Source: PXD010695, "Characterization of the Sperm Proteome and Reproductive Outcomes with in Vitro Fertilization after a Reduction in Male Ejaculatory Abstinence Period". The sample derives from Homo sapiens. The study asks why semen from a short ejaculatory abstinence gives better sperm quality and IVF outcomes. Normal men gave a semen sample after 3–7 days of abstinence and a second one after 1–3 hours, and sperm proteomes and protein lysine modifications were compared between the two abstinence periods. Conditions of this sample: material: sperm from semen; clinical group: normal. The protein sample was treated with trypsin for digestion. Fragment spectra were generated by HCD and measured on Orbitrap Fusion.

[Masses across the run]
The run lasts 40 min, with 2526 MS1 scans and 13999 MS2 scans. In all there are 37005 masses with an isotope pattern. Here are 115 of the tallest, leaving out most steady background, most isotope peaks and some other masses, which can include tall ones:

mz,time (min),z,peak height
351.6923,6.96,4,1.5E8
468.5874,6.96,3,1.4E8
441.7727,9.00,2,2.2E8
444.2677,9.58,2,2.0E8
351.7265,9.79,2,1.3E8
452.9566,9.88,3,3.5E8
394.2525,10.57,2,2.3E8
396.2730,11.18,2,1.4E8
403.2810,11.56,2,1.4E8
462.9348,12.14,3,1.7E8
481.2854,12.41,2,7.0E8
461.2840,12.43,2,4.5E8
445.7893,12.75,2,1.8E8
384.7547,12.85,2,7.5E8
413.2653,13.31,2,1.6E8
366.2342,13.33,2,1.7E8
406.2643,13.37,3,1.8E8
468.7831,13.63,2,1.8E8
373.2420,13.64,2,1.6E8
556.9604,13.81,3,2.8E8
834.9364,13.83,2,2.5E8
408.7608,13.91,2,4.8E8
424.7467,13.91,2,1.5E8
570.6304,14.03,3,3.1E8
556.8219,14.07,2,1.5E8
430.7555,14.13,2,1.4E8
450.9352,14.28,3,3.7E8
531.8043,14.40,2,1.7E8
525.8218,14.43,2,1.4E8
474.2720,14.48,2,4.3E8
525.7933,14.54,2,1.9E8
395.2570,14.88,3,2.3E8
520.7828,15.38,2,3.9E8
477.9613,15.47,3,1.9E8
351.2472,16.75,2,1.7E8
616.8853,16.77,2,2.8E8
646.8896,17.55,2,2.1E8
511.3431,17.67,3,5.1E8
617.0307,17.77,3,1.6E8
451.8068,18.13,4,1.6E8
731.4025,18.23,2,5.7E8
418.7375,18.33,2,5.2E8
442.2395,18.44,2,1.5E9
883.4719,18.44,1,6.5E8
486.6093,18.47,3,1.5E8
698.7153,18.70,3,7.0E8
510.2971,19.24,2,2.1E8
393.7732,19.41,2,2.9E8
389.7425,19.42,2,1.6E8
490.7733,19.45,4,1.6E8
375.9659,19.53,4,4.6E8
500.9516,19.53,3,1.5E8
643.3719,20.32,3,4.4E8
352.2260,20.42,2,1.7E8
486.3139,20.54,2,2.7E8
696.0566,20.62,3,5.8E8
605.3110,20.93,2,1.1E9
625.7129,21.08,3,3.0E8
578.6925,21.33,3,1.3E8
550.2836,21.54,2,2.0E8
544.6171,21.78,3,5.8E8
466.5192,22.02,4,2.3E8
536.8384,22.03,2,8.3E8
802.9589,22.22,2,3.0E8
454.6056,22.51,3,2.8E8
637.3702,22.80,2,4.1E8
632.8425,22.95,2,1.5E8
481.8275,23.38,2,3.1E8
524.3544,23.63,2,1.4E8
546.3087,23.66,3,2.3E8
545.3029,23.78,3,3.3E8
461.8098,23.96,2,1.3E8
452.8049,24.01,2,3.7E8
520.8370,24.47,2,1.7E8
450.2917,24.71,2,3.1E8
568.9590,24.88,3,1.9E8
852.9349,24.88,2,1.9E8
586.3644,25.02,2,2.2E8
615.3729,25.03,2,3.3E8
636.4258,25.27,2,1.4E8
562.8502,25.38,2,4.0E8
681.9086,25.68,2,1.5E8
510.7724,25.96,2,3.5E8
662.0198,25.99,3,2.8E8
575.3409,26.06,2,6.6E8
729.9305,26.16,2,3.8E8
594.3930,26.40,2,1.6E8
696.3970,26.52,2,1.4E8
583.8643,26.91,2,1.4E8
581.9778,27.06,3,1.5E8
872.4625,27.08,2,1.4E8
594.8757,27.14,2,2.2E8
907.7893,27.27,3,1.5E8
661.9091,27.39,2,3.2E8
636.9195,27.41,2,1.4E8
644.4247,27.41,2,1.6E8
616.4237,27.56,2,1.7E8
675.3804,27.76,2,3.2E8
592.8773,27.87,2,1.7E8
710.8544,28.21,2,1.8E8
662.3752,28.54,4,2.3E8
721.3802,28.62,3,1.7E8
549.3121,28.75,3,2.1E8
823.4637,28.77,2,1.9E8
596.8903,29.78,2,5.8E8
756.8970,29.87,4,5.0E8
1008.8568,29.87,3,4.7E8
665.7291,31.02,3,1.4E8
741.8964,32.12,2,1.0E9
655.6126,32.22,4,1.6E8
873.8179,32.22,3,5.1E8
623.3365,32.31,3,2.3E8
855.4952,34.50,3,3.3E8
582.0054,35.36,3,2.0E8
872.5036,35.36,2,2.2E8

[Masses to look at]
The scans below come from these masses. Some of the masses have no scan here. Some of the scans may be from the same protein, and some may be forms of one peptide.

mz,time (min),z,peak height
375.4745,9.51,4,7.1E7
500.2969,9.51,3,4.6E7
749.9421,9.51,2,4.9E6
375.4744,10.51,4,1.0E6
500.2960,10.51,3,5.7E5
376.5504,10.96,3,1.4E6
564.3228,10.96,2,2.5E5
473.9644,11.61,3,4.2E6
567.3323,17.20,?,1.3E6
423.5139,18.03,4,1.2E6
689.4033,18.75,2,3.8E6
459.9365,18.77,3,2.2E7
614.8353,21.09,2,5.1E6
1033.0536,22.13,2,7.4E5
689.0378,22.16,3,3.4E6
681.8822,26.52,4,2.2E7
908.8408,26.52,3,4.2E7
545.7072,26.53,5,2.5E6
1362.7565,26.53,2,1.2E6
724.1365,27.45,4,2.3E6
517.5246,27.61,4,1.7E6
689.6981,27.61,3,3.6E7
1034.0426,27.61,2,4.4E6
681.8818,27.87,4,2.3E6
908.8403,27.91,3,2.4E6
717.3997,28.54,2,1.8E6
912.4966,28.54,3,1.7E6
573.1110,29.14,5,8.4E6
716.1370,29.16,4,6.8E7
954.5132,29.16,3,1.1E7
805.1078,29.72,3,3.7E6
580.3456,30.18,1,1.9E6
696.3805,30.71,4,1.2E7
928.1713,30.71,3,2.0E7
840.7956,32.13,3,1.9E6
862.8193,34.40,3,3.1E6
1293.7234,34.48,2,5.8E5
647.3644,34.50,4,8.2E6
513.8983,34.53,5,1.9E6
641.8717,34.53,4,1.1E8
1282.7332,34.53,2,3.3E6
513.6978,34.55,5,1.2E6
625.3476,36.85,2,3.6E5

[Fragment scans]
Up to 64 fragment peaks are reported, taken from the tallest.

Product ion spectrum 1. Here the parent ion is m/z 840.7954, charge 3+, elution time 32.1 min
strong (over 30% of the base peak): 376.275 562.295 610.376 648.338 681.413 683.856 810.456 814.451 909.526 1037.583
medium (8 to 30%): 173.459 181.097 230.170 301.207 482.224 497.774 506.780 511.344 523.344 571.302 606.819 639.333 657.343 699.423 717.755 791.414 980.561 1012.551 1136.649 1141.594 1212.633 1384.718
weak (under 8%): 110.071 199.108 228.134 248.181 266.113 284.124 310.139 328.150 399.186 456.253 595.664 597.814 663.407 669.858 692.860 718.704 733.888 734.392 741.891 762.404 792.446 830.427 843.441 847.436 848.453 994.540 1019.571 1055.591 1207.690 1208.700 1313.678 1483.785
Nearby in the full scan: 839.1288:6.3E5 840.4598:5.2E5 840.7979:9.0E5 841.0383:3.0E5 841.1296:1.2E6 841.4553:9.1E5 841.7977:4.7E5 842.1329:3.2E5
Best hit: [+229.1629]-APITSDPTEATAVGAVEASFK[+229.1629]
How sure: almost certain
Explained peaks: 376.275 y1+; 523.344 y2+; 610.376 y3+; 681.413 y4+; 810.456 y5+; 909.526 y6+; 980.561 y7+; 1037.583 y8+; 1136.649 y9+; 1207.690 y10+; 301.207 b1+; 511.344 b3+; 699.423 b5+; 814.451 b6+; 1012.551 b8+; 1141.594 b9+; 1212.633 b10+; 1313.678 b11+; 1384.718 b12+; 1483.785 b13+; 663.407 y4-H2O+; 792.446 y5-H2O+; 1019.571 y8-H2O+; 994.540 b8-H2O+; 181.097 int PT-H2O; 199.108 int PT; 228.134 int AVG; 310.139 int PTE-H2O; 328.150 int PTE; 399.186 int PTEA; 230.170 cleaved tag; 1208.700 y10+ isotope

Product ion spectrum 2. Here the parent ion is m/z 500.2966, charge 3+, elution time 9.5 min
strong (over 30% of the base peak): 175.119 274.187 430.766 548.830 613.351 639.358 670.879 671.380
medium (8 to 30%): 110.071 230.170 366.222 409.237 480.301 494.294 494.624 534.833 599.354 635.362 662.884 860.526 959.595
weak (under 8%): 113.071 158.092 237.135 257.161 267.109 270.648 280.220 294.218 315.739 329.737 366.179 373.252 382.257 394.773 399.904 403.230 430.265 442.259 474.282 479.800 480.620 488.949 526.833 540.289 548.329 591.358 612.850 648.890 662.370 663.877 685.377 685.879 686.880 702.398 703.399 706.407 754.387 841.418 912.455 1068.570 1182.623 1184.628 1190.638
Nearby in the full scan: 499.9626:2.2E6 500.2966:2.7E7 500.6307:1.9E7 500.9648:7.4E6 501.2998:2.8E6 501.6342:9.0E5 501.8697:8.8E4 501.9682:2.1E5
Best hit: [+229.1629]-K[+229.1629]ASDVHEVR
How sure: almost certain
Explained peaks: 175.119 y1+; 274.187 y2+; 403.230 y3+; 540.289 y4+; 270.648 y4++; 639.358 y5+; 754.387 y6+; 841.418 y7+; 912.455 y8+; 294.218 b1++; 329.737 b2++; 373.252 b3++; 860.526 b4+; 430.766 b4++; 959.595 b5+; 480.301 b5++; 548.830 b6++; 613.351 b7++; 662.884 b8++; 158.092 y1-NH3+; 257.161 y2-NH3+; 494.294 parent-H2O+++; 494.624 parent-NH3+++; 237.135 int VH; 267.109 int HE; 366.179 int VHE; 110.071 immonium H; 230.170 cleaved tag

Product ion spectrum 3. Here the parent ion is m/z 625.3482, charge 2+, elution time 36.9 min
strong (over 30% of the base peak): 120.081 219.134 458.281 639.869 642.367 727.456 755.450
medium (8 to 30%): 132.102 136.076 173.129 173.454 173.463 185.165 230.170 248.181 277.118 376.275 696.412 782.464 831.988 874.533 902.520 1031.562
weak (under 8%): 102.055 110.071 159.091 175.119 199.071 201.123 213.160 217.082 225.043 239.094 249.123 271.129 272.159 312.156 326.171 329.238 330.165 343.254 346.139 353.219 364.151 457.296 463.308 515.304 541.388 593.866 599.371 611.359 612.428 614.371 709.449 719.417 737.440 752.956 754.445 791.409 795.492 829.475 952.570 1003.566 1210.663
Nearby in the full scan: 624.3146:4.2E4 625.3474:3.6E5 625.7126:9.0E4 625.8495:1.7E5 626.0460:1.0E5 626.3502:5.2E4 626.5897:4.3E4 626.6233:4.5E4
Best hit: [+229.1629]-LDPSIFESL
How sure: almost certain
Explained peaks: 132.102 y1+; 219.134 y2+; 343.254 b1+; 458.281 b2+; 642.367 b4+; 755.450 b5+; 902.520 b6+; 1031.562 b7+; 201.123 y2-H2O+; 330.165 y3-H2O+; 737.440 b5-H2O+; 614.371 a4+; 727.456 a5+; 1003.566 a7+; 199.071 int ES-H2O; 217.082 int ES; 249.123 int FE-CO; 277.118 int FE; 346.139 int FES-H2O; 364.151 int FES; 102.055 immonium E; 120.081 immonium F; 230.170 cleaved tag

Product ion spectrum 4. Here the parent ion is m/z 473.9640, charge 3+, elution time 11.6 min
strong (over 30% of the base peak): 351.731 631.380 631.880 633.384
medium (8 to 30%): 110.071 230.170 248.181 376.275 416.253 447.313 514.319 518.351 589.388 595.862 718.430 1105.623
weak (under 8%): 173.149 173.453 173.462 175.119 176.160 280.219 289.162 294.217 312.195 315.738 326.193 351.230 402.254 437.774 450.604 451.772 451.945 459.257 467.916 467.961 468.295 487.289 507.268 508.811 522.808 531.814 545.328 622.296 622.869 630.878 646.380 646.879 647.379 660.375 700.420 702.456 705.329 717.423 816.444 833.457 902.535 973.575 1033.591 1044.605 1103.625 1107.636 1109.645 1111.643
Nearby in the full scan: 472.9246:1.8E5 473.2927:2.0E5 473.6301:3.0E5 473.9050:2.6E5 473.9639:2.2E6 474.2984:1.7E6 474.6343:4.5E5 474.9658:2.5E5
Best hit: [+229.1629]-K[+229.1629]DEAAAK[+229.1629]
How sure: almost certain
Explained peaks: 376.275 y1+; 447.313 y2+; 518.351 y3+; 589.388 y4+; 718.430 y5+; 833.457 y6+; 294.217 b1++; 702.456 b2+; 351.731 b2++; 416.253 b3++; 902.535 b4+; 451.772 b4++; 973.575 b5+; 487.289 b5++; 1044.605 b6+; 522.808 b6++; 700.420 y5-H2O+; 467.961 parent-H2O+++; 230.170 cleaved tag; 468.295 parent-H2O+++ isotope

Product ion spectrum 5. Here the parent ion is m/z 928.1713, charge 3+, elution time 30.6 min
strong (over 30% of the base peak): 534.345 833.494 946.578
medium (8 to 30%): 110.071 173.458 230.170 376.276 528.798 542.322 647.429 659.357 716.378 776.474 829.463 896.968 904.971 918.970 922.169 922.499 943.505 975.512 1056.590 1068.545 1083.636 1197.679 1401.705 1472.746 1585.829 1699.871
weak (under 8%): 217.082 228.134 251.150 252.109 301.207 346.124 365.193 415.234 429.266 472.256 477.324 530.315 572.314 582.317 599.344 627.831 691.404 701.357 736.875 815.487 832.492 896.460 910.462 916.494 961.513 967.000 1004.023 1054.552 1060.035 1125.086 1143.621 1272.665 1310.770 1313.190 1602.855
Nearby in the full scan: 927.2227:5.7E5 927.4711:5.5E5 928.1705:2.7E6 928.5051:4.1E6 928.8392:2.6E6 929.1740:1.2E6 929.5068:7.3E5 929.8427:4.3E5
Best hit: [+229.1629]-AQTEGINISEEALNHLGEIGTK[+229.1629]
How sure: almost certain
Explained peaks: 376.276 y1+; 477.324 y2+; 534.345 y3+; 647.429 y4+; 776.474 y5+; 833.494 y6+; 946.578 y7+; 1083.636 y8+; 542.322 y8++; 1197.679 y9+; 599.344 y9++; 1310.770 y10+; 691.404 y11++; 301.207 b1+; 429.266 b2+; 530.315 b3+; 659.357 b4+; 716.378 b5+; 829.463 b6+; 943.505 b7+; 1056.590 b8+; 1143.621 b9+; 1272.665 b10+; 1401.705 b11+; 1472.746 b12+; 1585.829 b13+; 1699.871 b14+; 918.970 b15++; 975.512 b16++; 1004.023 b17++; 1068.545 b18++; 1125.086 b19++; 815.487 y6-H2O+; 910.462 b15-NH3++; 967.000 b16-NH3++; 1060.035 b18-NH3++; 922.169 parent-H2O+++; 922.499 parent-NH3+++; 217.082 int SE; 228.134 int IN; 251.150 int HL; 252.109 int NH; 346.124 int SEE; 365.193 int LNH; 110.071 immonium H; 230.170 cleaved tag

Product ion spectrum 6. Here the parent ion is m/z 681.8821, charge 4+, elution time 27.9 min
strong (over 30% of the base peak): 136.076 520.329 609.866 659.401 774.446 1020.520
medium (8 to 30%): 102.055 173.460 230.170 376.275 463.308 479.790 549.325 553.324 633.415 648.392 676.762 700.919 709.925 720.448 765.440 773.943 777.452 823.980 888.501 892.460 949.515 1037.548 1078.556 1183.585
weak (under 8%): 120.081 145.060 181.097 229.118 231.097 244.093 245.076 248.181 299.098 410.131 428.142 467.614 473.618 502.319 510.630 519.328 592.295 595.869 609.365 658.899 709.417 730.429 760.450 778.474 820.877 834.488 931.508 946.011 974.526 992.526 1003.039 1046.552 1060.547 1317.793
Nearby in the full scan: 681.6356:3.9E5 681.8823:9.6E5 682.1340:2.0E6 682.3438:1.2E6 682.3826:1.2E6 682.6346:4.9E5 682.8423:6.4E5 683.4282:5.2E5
Best hit: [+229.1629]-QK[+229.1629]GADFLVTEVEN[+0.9840]GGSLGSK[+229.1629]
How sure: almost certain
Explained peaks: 376.275 y1+; 463.308 y2+; 520.329 y3+; 633.415 y4+; 720.448 y5+; 834.488 y7+; 949.515 y8+; 1078.556 y9+; 479.790 b5++; 553.324 b6++; 609.866 b7++; 1317.793 b8+; 659.401 b8++; 709.925 b9++; 774.446 b10++; 823.980 b11++; 888.501 b12++; 946.011 b13++; 974.526 b14++; 1003.039 b15++; 1046.552 b16++; 502.319 y3-H2O+; 931.508 y8-H2O+; 1060.547 y9-H2O+; 700.919 b9-H2O++; 765.440 b10-H2O++; 1037.548 b16-H2O++; 145.060 int GS; 229.118 int EV; 231.097 int TE; 244.093 int GAD; 245.076 int EN[+0.9840]; 102.055 immonium E; 120.081 immonium F; 230.170 cleaved tag

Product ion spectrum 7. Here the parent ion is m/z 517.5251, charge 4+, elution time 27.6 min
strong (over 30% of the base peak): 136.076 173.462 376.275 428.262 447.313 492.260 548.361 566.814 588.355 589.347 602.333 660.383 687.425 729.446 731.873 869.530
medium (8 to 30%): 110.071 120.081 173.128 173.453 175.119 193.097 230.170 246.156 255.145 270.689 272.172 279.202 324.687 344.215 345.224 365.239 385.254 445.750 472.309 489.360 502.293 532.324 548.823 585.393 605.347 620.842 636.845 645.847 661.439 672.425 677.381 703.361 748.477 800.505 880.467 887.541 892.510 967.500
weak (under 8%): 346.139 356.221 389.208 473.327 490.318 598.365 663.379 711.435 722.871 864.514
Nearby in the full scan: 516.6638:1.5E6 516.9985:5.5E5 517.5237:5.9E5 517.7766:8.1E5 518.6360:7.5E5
Best hit: [+229.1629]-RFDEILEASDGIM[+15.9949]VAR
How sure: almost certain
Explained peaks: 175.119 y1+; 246.156 y2+; 345.224 y3+; 492.260 y4+; 605.347 y5+; 324.687 b3++; 389.208 b4++; 445.750 b5++; 502.293 b6++; 566.814 b7++; 602.333 b8++; 645.847 b9++; 703.361 b10++; 731.873 b11++; 428.262 y4-CH4SO+; 598.365 y6-CH4SO+; 636.845 b9-H2O++; 722.871 b11-H2O++; 356.221 int EIL; 120.081 immonium F; 230.170 cleaved tag
Apparently also in the isolation window: [+229.1629]-VSTAVLSITAK[+229.1629], 3+, precursor 516.67. Ions: 376.275 y1+; 447.313 y2+; 548.361 y3+; 588.355 b4+; 687.425 b5+; 748.477 y5+; 800.505 b6+; 887.541 b7+

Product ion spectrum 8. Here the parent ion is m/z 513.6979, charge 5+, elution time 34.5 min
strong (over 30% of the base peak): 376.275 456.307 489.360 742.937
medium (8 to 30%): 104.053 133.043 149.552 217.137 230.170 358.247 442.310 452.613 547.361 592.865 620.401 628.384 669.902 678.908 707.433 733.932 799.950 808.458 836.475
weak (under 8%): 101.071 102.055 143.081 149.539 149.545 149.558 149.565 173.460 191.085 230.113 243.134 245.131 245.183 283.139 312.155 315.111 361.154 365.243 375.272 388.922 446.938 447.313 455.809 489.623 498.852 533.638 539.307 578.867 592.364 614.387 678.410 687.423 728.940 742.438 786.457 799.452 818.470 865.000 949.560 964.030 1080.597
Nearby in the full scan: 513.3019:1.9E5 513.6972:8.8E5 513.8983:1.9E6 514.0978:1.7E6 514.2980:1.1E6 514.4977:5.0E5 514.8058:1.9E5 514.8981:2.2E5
Best hit: [+229.1629]-AGK[+229.1629]PVIC[+57.0215]ATQMLESMIK[+229.1629]
How sure: almost certain
Explained peaks: 376.275 y1+; 489.360 y2+; 245.183 y2++; 620.401 y3+; 707.433 y4+; 836.475 y5+; 949.560 y6+; 1080.597 y7+; 358.247 b3++; 456.307 b5++; 592.865 b7++; 628.384 b8++; 678.908 b9++; 742.937 b10++; 808.458 b11++; 865.000 b12++; 818.470 y5-H2O+; 669.902 b9-H2O++; 733.932 b10-H2O++; 799.452 b11-H2O++; 799.950 b11-NH3++; 964.030 b14-H2O++; 217.137 int ML-CO; 230.113 int TQ; 243.134 int LE; 245.131 int ML; 361.154 int TQM; 101.071 immonium Q; 102.055 immonium E; 104.053 immonium M; 133.043 immonium C(cam); 230.170 cleaved tag

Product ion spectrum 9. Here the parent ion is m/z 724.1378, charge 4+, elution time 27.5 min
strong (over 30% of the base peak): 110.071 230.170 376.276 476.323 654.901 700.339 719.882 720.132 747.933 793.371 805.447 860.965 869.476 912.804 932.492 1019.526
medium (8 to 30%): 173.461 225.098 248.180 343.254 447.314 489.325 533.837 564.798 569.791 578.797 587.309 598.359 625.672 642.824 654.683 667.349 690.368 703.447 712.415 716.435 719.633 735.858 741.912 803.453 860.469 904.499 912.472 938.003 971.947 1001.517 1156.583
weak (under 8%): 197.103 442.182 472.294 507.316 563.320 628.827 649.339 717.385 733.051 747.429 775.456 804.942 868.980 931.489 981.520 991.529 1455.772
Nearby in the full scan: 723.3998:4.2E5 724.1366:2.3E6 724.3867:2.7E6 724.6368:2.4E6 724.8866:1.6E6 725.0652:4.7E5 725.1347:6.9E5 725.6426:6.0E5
Best hit: [+229.1629]-IEW[+31.9898]LESHQDADIEDFK[+229.1629]AK[+229.1629]
How sure: highly likely
Explained peaks: 376.276 y1+; 447.314 y2+; 476.323 y4++; 533.837 y5++; 598.359 y6++; 654.901 y7++; 712.415 y8++; 747.933 y9++; 805.447 y10++; 869.476 y11++; 938.003 y12++; 625.672 y12+++; 981.520 y13++; 654.683 y13+++; 343.254 b1+; 472.294 b2+; 690.368 b3+; 803.453 b4+; 932.492 b5+; 1019.526 b6+; 1156.583 b7+; 578.797 b7++; 642.824 b8++; 700.339 b9++; 735.858 b10++; 793.371 b11++; 971.947 b14++; 860.469 y11-H2O++; 860.965 y11-NH3++; 1001.517 b6-H2O+; 569.791 b7-H2O++; 775.456 a4+; 904.499 a5+; 991.529 a6+; 719.633 parent-H2O++++; 719.882 parent-NH3++++; 197.103 int SH-CO; 225.098 int SH; 110.071 immonium H; 230.170 cleaved tag; 720.132 parent-NH3++++ isotope

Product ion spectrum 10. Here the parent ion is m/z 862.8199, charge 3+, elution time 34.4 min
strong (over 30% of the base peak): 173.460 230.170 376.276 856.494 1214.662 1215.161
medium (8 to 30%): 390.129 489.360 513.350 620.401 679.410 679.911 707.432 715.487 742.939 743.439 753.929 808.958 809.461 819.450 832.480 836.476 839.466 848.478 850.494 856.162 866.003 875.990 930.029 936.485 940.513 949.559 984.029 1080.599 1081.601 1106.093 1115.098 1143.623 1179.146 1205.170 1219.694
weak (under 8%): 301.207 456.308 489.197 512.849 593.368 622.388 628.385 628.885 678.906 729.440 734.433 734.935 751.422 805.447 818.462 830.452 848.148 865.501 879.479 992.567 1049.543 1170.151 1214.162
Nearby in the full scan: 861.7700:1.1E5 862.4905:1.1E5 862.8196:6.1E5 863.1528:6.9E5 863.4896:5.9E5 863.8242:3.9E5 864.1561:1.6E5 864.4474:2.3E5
Best hit: no peptide assigned

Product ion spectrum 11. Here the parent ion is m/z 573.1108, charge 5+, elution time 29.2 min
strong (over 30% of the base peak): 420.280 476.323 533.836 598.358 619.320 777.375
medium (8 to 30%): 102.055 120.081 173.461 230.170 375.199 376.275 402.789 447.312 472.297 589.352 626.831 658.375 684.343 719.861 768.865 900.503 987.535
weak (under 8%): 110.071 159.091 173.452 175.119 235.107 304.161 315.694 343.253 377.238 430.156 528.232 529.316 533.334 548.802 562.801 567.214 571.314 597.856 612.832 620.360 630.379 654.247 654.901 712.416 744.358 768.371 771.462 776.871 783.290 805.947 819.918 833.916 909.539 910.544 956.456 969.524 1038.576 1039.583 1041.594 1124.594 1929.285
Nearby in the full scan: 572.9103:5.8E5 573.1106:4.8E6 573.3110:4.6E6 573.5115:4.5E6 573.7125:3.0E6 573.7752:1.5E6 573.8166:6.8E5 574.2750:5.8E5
Against scan 9, this peptide measures about 32.00 Da lighter. Shared peaks include scan 9's b2+, y1+, y2+, y4++, y5++, y6++, y7++ and y8++. Shifted by that mass: scan 9's b3+ to 658.375, b4+ to 771.462, b5+ to 900.503, b6+ to 987.535, b7+ to 1124.594.
Best hit: [+229.1629]-IEWLESHQDADIEDFK[+229.1629]AK[+229.1629]
How sure: almost certain
Explained peaks: 376.275 y1+; 447.312 y2+; 402.789 y3++; 476.323 y4++; 533.836 y5++; 598.358 y6++; 654.901 y7++; 712.416 y8++; 343.253 b1+; 472.297 b2+; 658.375 b3+; 771.462 b4+; 900.503 b5+; 987.535 b6+; 1124.594 b7+; 562.801 b7++; 626.831 b8++; 684.343 b9++; 719.861 b10++; 777.375 b11++; 833.916 b12++; 589.352 y6-H2O++; 969.524 b6-H2O+; 768.371 b11-H2O++; 768.865 b11-NH3++; 630.379 a3+; 430.156 int QDAD; 620.360 int DFK[+229.1629]; 102.055 immonium E; 110.071 immonium H; 120.081 immonium F; 159.091 immonium W; 230.170 cleaved tag

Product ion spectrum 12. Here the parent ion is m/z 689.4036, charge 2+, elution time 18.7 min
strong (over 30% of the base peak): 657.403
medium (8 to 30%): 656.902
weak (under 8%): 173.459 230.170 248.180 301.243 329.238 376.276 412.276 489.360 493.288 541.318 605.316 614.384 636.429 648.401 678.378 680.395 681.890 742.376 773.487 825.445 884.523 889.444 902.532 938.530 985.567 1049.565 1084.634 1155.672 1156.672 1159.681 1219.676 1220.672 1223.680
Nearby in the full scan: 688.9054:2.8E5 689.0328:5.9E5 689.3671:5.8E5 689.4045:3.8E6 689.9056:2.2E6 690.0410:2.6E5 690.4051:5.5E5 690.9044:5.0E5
Best hit: [+229.1629]-VM[+15.9949]EHFIK[+229.1629]
How sure: almost certain
Explained peaks: 376.276 y1+; 489.360 y2+; 636.429 y3+; 773.487 y4+; 902.532 y5+; 1049.565 y6+; 329.238 b1+; 605.316 b3+; 742.376 b4+; 889.444 b5+; 884.523 y5-H2O+; 985.567 y6-CH4SO+; 412.276 b2-CH4SO+; 541.318 b3-CH4SO+; 678.378 b4-CH4SO+; 825.445 b5-CH4SO+; 938.530 b6-CH4SO+; 301.243 a1+; 657.403 parent-CH4SO++; 680.395 parent-H2O++; 230.170 cleaved tag

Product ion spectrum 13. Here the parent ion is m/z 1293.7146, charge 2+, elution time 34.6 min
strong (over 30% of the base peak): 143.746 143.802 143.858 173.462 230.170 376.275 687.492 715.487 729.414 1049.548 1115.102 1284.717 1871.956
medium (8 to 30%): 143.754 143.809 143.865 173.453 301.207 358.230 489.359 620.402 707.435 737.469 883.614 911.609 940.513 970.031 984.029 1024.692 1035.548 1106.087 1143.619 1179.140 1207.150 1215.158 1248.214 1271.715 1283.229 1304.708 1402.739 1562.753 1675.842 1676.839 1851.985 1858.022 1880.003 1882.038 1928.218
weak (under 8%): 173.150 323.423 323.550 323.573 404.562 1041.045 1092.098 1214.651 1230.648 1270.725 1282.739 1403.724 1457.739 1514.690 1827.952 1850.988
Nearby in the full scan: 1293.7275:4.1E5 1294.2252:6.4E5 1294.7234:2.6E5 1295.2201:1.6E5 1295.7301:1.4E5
Relative to scan 8, this peptide measures about 21.96 Da heavier. The peaks in common include that scan's y1+, y2+, y3+ and y4+.
Best hit: [+229.1629]-AGK[+229.1629]PVIC[+57.0215]ATQMLESMIK[+229.1629] with a sodium ion in place of a proton (+21.982 Da) (unlocalised)
How sure: highly likely
Explained peaks: 376.275 y1+; 489.359 y2+; 620.402 y3+; 707.435 y4+; 1230.648 y8+; 1402.739 y10+; 1562.753 y11+; 1675.842 y12+; 1871.956 y14+; 1115.102 y15++; 1143.619 y16++; 301.207 b1+; 358.230 b2+; 715.487 b3+; 911.609 b5+; 1024.692 b6+; 1880.003 b13+; 940.513 b13++; 984.029 b14++; 1049.548 b15++; 1106.087 b16++; 1041.045 b15-NH3++; 687.492 a3+; 883.614 a5+; 1284.717 parent-H2O++; 230.170 cleaved tag; 1676.839 y12+ isotope

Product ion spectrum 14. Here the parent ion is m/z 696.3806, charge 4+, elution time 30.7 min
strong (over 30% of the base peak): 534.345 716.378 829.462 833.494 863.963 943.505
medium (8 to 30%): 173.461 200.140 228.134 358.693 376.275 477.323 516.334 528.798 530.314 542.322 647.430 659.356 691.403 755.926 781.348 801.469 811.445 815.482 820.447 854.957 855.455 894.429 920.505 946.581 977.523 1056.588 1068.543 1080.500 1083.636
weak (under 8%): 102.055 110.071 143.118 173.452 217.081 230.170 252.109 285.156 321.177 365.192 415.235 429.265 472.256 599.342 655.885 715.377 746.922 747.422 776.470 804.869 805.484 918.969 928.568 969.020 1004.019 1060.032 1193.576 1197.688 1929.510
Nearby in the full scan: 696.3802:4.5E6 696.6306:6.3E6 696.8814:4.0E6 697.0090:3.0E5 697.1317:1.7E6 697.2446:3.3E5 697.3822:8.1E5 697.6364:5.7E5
The same neutral mass as scan 5, at another charge and at about the same time. Recurring here: that scan's y5+, y6+, y7+, y8+, y8++, y9+, y9++ and y11++.
Best hit: [+229.1629]-AQTEGINISEEALNHLGEIGTK[+229.1629]
How sure: almost certain
Explained peaks: 376.275 y1+; 477.323 y2+; 534.345 y3+; 647.430 y4+; 776.470 y5+; 833.494 y6+; 946.581 y7+; 1083.636 y8+; 542.322 y8++; 1197.688 y9+; 599.342 y9++; 655.885 y10++; 691.403 y11++; 755.926 y12++; 820.447 y13++; 863.963 y14++; 920.505 y15++; 977.523 y16++; 429.265 b2+; 530.314 b3+; 659.356 b4+; 716.378 b5+; 829.462 b6+; 943.505 b7+; 1056.588 b8+; 918.969 b15++; 1004.019 b17++; 1068.543 b18++; 516.334 y3-H2O+; 815.482 y6-H2O+; 928.568 y7-H2O+; 746.922 y12-H2O++; 854.957 y14-H2O++; 855.455 y14-NH3++; 969.020 y16-NH3++; 811.445 b6-H2O+; 1060.032 b18-NH3++; 801.469 a6+; 200.140 int IN-CO; 217.081 int SE; 228.134 int IN; 252.109 int NH; 285.156 int GIN; 365.192 int LNH; 102.055 immonium E; 110.071 immonium H; 230.170 cleaved tag; 747.422 y12-H2O++ isotope

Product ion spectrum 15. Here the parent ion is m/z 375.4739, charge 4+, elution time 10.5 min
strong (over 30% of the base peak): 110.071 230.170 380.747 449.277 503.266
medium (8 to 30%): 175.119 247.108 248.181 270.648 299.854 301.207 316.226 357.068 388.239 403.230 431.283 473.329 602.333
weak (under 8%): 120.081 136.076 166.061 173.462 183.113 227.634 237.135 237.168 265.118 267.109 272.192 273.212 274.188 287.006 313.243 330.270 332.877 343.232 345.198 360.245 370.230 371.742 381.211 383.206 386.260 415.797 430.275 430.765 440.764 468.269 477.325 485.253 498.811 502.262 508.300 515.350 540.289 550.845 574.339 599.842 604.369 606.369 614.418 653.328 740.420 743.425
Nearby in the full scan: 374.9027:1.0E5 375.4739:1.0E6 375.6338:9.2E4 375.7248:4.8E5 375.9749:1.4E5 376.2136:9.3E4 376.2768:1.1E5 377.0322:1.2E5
Best hit: [+229.1629]-ASDVHEVRK[+229.1629]
How sure: almost certain
Explained peaks: 316.226 y3++; 380.747 y4++; 449.277 y5++; 299.854 y5+++; 498.811 y6++; 332.877 y6+++; 599.842 y8++; 301.207 b1+; 388.239 b2+; 503.266 b3+; 602.333 b4+; 515.350 y2-NH3+; 614.418 y3-NH3+; 371.742 y4-H2O++; 440.764 y5-NH3++; 370.230 b2-H2O+; 485.253 b3-H2O+; 273.212 a1+; 360.245 a2+; 574.339 a4+; 237.135 int VH; 267.109 int HE; 110.071 immonium H; 230.170 cleaved tag

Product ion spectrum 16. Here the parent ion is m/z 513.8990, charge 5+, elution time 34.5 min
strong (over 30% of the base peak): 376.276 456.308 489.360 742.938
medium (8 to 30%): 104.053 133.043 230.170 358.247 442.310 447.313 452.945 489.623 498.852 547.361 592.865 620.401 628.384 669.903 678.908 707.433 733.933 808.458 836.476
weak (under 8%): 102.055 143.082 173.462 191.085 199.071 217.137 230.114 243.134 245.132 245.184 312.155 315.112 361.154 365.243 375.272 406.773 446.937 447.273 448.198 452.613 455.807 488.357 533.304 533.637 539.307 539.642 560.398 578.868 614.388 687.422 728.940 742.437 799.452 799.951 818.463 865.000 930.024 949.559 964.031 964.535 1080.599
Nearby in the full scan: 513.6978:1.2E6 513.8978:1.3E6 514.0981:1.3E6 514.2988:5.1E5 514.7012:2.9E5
Best hit: [+229.1629]-AGK[+229.1629]PVIC[+57.0215]ATQMLESMIK[+229.1629] with an M+1 precursor
How sure: almost certain
Explained peaks: 376.276 y1+; 489.360 y2+; 245.184 y2++; 620.401 y3+; 707.433 y4+; 836.476 y5+; 949.559 y6+; 1080.599 y7+; 358.247 b3++; 406.773 b4++; 456.308 b5++; 592.865 b7++; 628.384 b8++; 678.908 b9++; 742.938 b10++; 808.458 b11++; 865.000 b12++; 818.463 y5-H2O+; 669.903 b9-H2O++; 733.933 b10-H2O++; 799.452 b11-H2O++; 799.951 b11-NH3++; 964.031 b14-H2O++; 217.137 int ML-CO; 230.114 int TQ; 243.134 int LE; 245.132 int ML; 361.154 int TQM; 102.055 immonium E; 104.053 immonium M; 133.043 immonium C(cam); 230.170 cleaved tag; 964.535 b14-H2O++ isotope

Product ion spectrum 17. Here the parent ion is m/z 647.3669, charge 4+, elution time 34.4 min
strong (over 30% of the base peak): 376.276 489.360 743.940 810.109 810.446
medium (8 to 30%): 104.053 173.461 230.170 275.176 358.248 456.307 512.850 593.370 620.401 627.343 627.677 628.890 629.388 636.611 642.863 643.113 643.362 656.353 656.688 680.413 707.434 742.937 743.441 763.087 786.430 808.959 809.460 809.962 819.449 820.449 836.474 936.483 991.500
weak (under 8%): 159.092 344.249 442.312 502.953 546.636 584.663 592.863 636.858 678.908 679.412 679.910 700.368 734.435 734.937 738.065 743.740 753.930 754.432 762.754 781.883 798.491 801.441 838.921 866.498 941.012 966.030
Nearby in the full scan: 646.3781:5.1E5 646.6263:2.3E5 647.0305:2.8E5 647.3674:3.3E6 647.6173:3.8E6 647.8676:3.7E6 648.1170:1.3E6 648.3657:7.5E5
Best hit: no confident match

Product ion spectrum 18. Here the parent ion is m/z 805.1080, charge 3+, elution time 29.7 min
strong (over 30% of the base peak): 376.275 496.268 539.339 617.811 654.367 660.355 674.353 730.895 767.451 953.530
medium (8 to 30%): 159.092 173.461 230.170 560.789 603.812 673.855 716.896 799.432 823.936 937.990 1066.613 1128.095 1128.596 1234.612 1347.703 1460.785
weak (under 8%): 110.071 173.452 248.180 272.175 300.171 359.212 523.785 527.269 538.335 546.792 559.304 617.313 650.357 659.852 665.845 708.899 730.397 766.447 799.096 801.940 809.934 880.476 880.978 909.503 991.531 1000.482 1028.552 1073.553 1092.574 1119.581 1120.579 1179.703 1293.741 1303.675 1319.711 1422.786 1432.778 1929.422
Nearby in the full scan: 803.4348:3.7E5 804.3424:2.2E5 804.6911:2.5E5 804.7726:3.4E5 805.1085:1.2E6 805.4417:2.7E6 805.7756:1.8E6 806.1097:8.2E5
Best hit: [+229.1629]-EK[+229.1629]C[+57.0215]DENILWLDYK[+229.1629]
How sure: almost certain
Explained peaks: 376.275 y1+; 539.339 y2+; 654.367 y3+; 767.451 y4+; 953.530 y5+; 1066.613 y6+; 1179.703 y7+; 1293.741 y8+; 1422.786 y9+; 359.212 b1+; 991.531 b4+; 496.268 b4++; 1120.579 b5+; 560.789 b5++; 1234.612 b6+; 617.811 b6++; 1347.703 b7+; 674.353 b7++; 1460.785 b8+; 730.895 b8++; 823.936 b9++; 880.476 b10++; 937.990 b11++; 665.845 b7-NH3++; 1092.574 a5+; 1319.711 a7+; 1432.778 a8+; 799.096 parent-H2O+++; 799.432 parent-NH3+++; 272.175 int LW-CO; 300.171 int LW; 159.092 immonium W; 230.170 cleaved tag; 880.978 b10++ isotope

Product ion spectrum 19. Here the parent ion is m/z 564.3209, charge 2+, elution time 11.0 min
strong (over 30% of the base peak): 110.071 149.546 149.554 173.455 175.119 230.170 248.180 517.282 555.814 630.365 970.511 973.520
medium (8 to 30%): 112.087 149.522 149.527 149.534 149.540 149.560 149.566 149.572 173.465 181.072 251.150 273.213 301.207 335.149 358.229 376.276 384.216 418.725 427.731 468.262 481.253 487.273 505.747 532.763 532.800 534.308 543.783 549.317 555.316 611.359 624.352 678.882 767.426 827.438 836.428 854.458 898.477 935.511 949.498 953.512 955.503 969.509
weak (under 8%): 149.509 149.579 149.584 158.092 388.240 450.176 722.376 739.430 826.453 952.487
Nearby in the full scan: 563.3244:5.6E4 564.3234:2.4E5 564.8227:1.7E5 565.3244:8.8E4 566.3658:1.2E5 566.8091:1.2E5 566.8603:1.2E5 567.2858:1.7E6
Best hit: [+229.1629]-ASELHSVR
How sure: almost certain
Explained peaks: 175.119 y1+; 611.359 y5+; 827.438 y7+; 301.207 b1+; 388.240 b2+; 517.282 b3+; 630.365 b4+; 767.426 b5+; 384.216 b5++; 854.458 b6+; 427.731 b6++; 158.092 y1-NH3+; 481.253 y4-NH3+; 418.725 b6-H2O++; 935.511 b7-H2O+; 468.262 b7-H2O++; 273.213 a1+; 739.430 a5+; 555.316 parent-H2O++; 555.814 parent-NH3++; 110.071 immonium H; 112.087 immonium R-NH3; 230.170 cleaved tag

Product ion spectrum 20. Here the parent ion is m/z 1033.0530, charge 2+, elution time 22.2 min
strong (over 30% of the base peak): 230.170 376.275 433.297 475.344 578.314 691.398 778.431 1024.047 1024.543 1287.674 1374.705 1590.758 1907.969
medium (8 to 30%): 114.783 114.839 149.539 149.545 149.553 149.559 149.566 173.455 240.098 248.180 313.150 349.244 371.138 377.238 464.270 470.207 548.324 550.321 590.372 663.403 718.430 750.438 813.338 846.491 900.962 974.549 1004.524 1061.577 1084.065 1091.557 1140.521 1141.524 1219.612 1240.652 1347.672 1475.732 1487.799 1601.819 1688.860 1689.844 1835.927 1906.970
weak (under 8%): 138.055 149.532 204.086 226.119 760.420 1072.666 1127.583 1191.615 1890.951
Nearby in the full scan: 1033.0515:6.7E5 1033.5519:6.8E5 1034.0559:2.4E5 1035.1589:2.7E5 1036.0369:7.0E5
Best hit: [+229.1629]-FSNLSPESQQQDVK[+229.1629]
How sure: almost certain
Explained peaks: 376.275 y1+; 475.344 y2+; 590.372 y3+; 718.430 y4+; 846.491 y5+; 974.549 y6+; 1061.577 y7+; 1287.674 y9+; 1374.705 y10+; 1487.799 y11+; 1601.819 y12+; 1688.860 y13+; 377.238 b1+; 464.270 b2+; 578.314 b3+; 691.398 b4+; 778.431 b5+; 1004.524 b7+; 1091.557 b8+; 1219.612 b9+; 1347.672 b10+; 1475.732 b11+; 1590.758 b12+; 760.420 b5-H2O+; 349.244 a1+; 550.321 a3+; 663.403 a4+; 750.438 a5+; 1191.615 a9+; 1024.047 parent-H2O++; 1024.543 parent-NH3++; 230.170 cleaved tag

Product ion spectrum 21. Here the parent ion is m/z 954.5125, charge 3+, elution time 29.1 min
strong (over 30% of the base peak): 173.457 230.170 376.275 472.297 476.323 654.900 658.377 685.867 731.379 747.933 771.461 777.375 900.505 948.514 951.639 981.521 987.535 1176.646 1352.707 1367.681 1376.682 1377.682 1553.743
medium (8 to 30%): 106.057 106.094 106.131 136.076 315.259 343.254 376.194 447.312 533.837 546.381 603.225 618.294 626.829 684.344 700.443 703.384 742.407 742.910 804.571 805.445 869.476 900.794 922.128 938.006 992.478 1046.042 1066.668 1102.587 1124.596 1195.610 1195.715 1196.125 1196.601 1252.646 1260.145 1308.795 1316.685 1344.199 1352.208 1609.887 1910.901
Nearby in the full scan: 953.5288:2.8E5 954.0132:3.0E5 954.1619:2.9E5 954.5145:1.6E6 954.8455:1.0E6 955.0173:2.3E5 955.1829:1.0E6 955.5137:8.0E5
Same neutral mass as scan 11, at another charge and at about the same time. Shared peaks include scan 11's b8++, b9++, b11++, y1+, y2+, y4++, y5++ and y7++.
Best hit: [+229.1629]-IEWLESHQDADIEDFK[+229.1629]AK[+229.1629]
How sure: almost certain
Explained peaks: 376.275 y1+; 447.312 y2+; 804.571 y3+; 951.639 y4+; 476.323 y4++; 1066.668 y5+; 533.837 y5++; 1195.715 y6+; 1308.795 y7+; 654.900 y7++; 747.933 y9++; 1609.887 y10+; 805.445 y10++; 869.476 y11++; 938.006 y12++; 981.521 y13++; 1046.042 y14++; 1102.587 y15++; 1260.145 y17++; 343.254 b1+; 472.297 b2+; 658.377 b3+; 771.461 b4+; 900.505 b5+; 987.535 b6+; 1124.596 b7+; 1252.646 b8+; 626.829 b8++; 1367.681 b9+; 684.344 b9++; 1553.743 b11+; 777.375 b11++; 1910.901 b14+; 315.259 a1+; 948.514 parent-H2O+++; 230.170 cleaved tag

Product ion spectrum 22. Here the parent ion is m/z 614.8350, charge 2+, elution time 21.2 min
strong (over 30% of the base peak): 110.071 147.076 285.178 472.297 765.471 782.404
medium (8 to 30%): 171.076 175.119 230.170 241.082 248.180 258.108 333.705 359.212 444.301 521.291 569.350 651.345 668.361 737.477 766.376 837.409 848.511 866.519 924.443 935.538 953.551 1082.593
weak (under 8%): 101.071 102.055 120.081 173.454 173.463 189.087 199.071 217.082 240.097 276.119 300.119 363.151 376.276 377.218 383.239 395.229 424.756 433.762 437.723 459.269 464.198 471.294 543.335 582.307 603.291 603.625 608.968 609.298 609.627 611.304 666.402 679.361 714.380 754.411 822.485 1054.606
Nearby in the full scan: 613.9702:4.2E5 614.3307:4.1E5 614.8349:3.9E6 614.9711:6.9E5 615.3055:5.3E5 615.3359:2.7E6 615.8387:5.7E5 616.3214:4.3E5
Best hit: [+229.1629]-ELPPVTSEQ
How sure: almost certain
Explained peaks: 147.076 y1+; 276.119 y2+; 363.151 y3+; 464.198 y4+; 359.212 b1+; 472.297 b2+; 569.350 b3+; 666.402 b4+; 765.471 b5+; 866.519 b6+; 953.551 b7+; 1082.593 b8+; 258.108 y2-H2O+; 848.511 b6-H2O+; 935.538 b7-H2O+; 444.301 a2+; 737.477 a5+; 171.076 int TS-H2O; 189.087 int TS; 199.071 int SE-H2O; 217.082 int SE; 395.229 int PPVT; 611.304 int PPVTSE; 101.071 immonium Q; 102.055 immonium E; 230.170 cleaved tag
Apparently also in the isolation window: [+229.1629]-GYAFNHSADFETVR, 3+, precursor 614.97. Ions: 175.119 y1+; 521.291 b3+; 651.345 y5+; 668.361 b4+; 766.376 y6+; 782.404 b5+; 837.409 y7+; 924.443 y8+

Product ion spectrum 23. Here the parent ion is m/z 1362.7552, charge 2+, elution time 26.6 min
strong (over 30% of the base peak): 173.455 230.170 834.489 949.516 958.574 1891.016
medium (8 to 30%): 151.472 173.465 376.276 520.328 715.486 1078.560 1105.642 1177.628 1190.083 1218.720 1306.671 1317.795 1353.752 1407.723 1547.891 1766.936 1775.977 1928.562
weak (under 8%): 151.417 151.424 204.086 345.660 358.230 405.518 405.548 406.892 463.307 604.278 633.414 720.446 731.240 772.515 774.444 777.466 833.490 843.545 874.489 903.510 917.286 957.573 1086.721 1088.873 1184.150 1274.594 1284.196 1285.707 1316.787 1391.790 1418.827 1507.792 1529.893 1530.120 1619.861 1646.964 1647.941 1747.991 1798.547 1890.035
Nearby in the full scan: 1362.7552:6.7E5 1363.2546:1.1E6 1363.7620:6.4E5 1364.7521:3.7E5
Same neutral mass as scan 6, in a different charge state. The peaks in common include that scan's y1+, y2+, y3+, y4+, y5+, y7+, y8+ and y9+.
Best hit: [+229.1629]-QK[+229.1629]GADFLVTEVEN[+0.9840]GGSLGSK[+229.1629]
How sure: almost certain
Explained peaks: 376.276 y1+; 463.307 y2+; 520.328 y3+; 633.414 y4+; 720.446 y5+; 777.466 y6+; 834.489 y7+; 949.516 y8+; 1078.560 y9+; 1177.628 y10+; 1306.671 y11+; 1407.723 y12+; 1619.861 y14+; 1766.936 y15+; 1184.150 y19++; 358.230 b1+; 715.486 b2+; 772.515 b3+; 843.545 b4+; 958.574 b5+; 1105.642 b6+; 1218.720 b7+; 1317.795 b8+; 1418.827 b9+; 1547.891 b10+; 774.444 b10++; 1646.964 b11+; 1775.977 b12+; 1891.016 b13+; 1529.893 b10-H2O+; 1747.991 a12+; 1353.752 parent-H2O++; 230.170 cleaved tag

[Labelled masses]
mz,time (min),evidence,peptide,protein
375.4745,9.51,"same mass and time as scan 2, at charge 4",[+229.1629]-K[+229.1629]ASDVHEVR,PKM
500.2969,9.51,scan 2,[+229.1629]-K[+229.1629]ASDVHEVR,PKM
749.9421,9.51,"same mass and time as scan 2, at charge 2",[+229.1629]-K[+229.1629]ASDVHEVR,PKM
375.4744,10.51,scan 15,[+229.1629]-ASDVHEVRK[+229.1629],PKM
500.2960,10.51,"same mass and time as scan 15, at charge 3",[+229.1629]-ASDVHEVRK[+229.1629],PKM
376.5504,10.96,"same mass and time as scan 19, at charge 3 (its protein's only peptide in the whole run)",[+229.1629]-ASELHSVR,CFAP410 (rests on one peptide)
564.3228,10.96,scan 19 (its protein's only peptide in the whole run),[+229.1629]-ASELHSVR,CFAP410 (rests on one peptide)
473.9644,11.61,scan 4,[+229.1629]-K[+229.1629]DEAAAK[+229.1629],SLC2A5
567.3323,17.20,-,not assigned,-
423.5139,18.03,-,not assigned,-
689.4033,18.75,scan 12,[+229.1629]-VM[+15.9949]EHFIK[+229.1629],HSPA5
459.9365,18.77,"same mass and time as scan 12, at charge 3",[+229.1629]-VM[+15.9949]EHFIK[+229.1629],HSPA5
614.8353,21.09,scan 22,[+229.1629]-ELPPVTSEQ,SLC2A5
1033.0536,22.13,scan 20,[+229.1629]-FSNLSPESQQQDVK[+229.1629],SPATA31H1
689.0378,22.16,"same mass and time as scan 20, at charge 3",[+229.1629]-FSNLSPESQQQDVK[+229.1629],SPATA31H1
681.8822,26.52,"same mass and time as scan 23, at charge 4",[+229.1629]-QK[+229.1629]GADFLVTEVEN[+0.9840]GGSLGSK[+229.1629],PKM
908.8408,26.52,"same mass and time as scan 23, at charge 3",[+229.1629]-QK[+229.1629]GADFLVTEVEN[+0.9840]GGSLGSK[+229.1629],PKM
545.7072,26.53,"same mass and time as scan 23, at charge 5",[+229.1629]-QK[+229.1629]GADFLVTEVEN[+0.9840]GGSLGSK[+229.1629],PKM
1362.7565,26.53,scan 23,[+229.1629]-QK[+229.1629]GADFLVTEVEN[+0.9840]GGSLGSK[+229.1629],PKM
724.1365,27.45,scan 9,[+229.1629]-IEW[+31.9898]LESHQDADIEDFK[+229.1629]AK[+229.1629],HSPA5
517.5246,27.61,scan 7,[+229.1629]-RFDEILEASDGIM[+15.9949]VAR,PKM
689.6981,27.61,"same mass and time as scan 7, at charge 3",[+229.1629]-RFDEILEASDGIM[+15.9949]VAR,PKM
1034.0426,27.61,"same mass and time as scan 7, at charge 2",[+229.1629]-RFDEILEASDGIM[+15.9949]VAR,PKM
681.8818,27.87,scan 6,[+229.1629]-QK[+229.1629]GADFLVTEVEN[+0.9840]GGSLGSK[+229.1629],PKM
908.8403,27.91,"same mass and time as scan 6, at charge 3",[+229.1629]-QK[+229.1629]GADFLVTEVEN[+0.9840]GGSLGSK[+229.1629],PKM
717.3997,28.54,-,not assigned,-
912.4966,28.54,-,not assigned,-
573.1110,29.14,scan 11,[+229.1629]-IEWLESHQDADIEDFK[+229.1629]AK[+229.1629],HSPA5
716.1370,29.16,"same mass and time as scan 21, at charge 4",[+229.1629]-IEWLESHQDADIEDFK[+229.1629]AK[+229.1629],HSPA5
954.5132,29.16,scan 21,[+229.1629]-IEWLESHQDADIEDFK[+229.1629]AK[+229.1629],HSPA5
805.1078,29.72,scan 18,[+229.1629]-EK[+229.1629]C[+57.0215]DENILWLDYK[+229.1629],PKM
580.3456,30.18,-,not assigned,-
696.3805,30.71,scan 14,[+229.1629]-AQTEGINISEEALNHLGEIGTK[+229.1629],RUVBL1
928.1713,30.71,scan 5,[+229.1629]-AQTEGINISEEALNHLGEIGTK[+229.1629],RUVBL1
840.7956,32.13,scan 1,[+229.1629]-APITSDPTEATAVGAVEASFK[+229.1629],PKM
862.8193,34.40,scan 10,not assigned,-
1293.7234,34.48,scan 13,[+229.1629]-AGK[+229.1629]PVIC[+57.0215]ATQMLESMIK[+229.1629] + a sodium ion in place of a proton (+21.982 Da) (site open),PKM
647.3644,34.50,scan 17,not assigned,-
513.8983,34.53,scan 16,[+229.1629]-AGK[+229.1629]PVIC[+57.0215]ATQMLESMIK[+229.1629] with an M+1 precursor,PKM
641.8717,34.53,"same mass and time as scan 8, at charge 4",[+229.1629]-AGK[+229.1629]PVIC[+57.0215]ATQMLESMIK[+229.1629],PKM
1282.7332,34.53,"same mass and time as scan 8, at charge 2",[+229.1629]-AGK[+229.1629]PVIC[+57.0215]ATQMLESMIK[+229.1629],PKM
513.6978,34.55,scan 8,[+229.1629]-AGK[+229.1629]PVIC[+57.0215]ATQMLESMIK[+229.1629],PKM
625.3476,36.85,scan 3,[+229.1629]-LDPSIFESL,RUVBL1

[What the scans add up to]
- Scans 1, 2, 6, 7, 8, 13, 15, 16, 18 and 23: 7 peptides of Pyruvate kinase PKM (PKM, P14618). These scans cover residues 150-162, 187-206, 247-256, 279-294, 320-336 and 402-422 of its 531 residues.
- Scans 3, 5 and 14: 2 peptides of RuvB-like 1 (RUVBL1, Q9Y265). These scans cover residues 172-180 and 379-400 of its 456 residues.
- Scans 4 and 22: 2 peptides of Solute carrier family 2, facilitated glucose transporter member 5 (SLC2A5, P22732). These scans cover residues 225-231 and 493-501 of its 501 residues.
- Scans 9, 11, 12 and 21: 2 peptides of Endoplasmic reticulum chaperone BiP (HSPA5, P11021). These scans cover residues 262-268 and 602-619 of its 654 residues.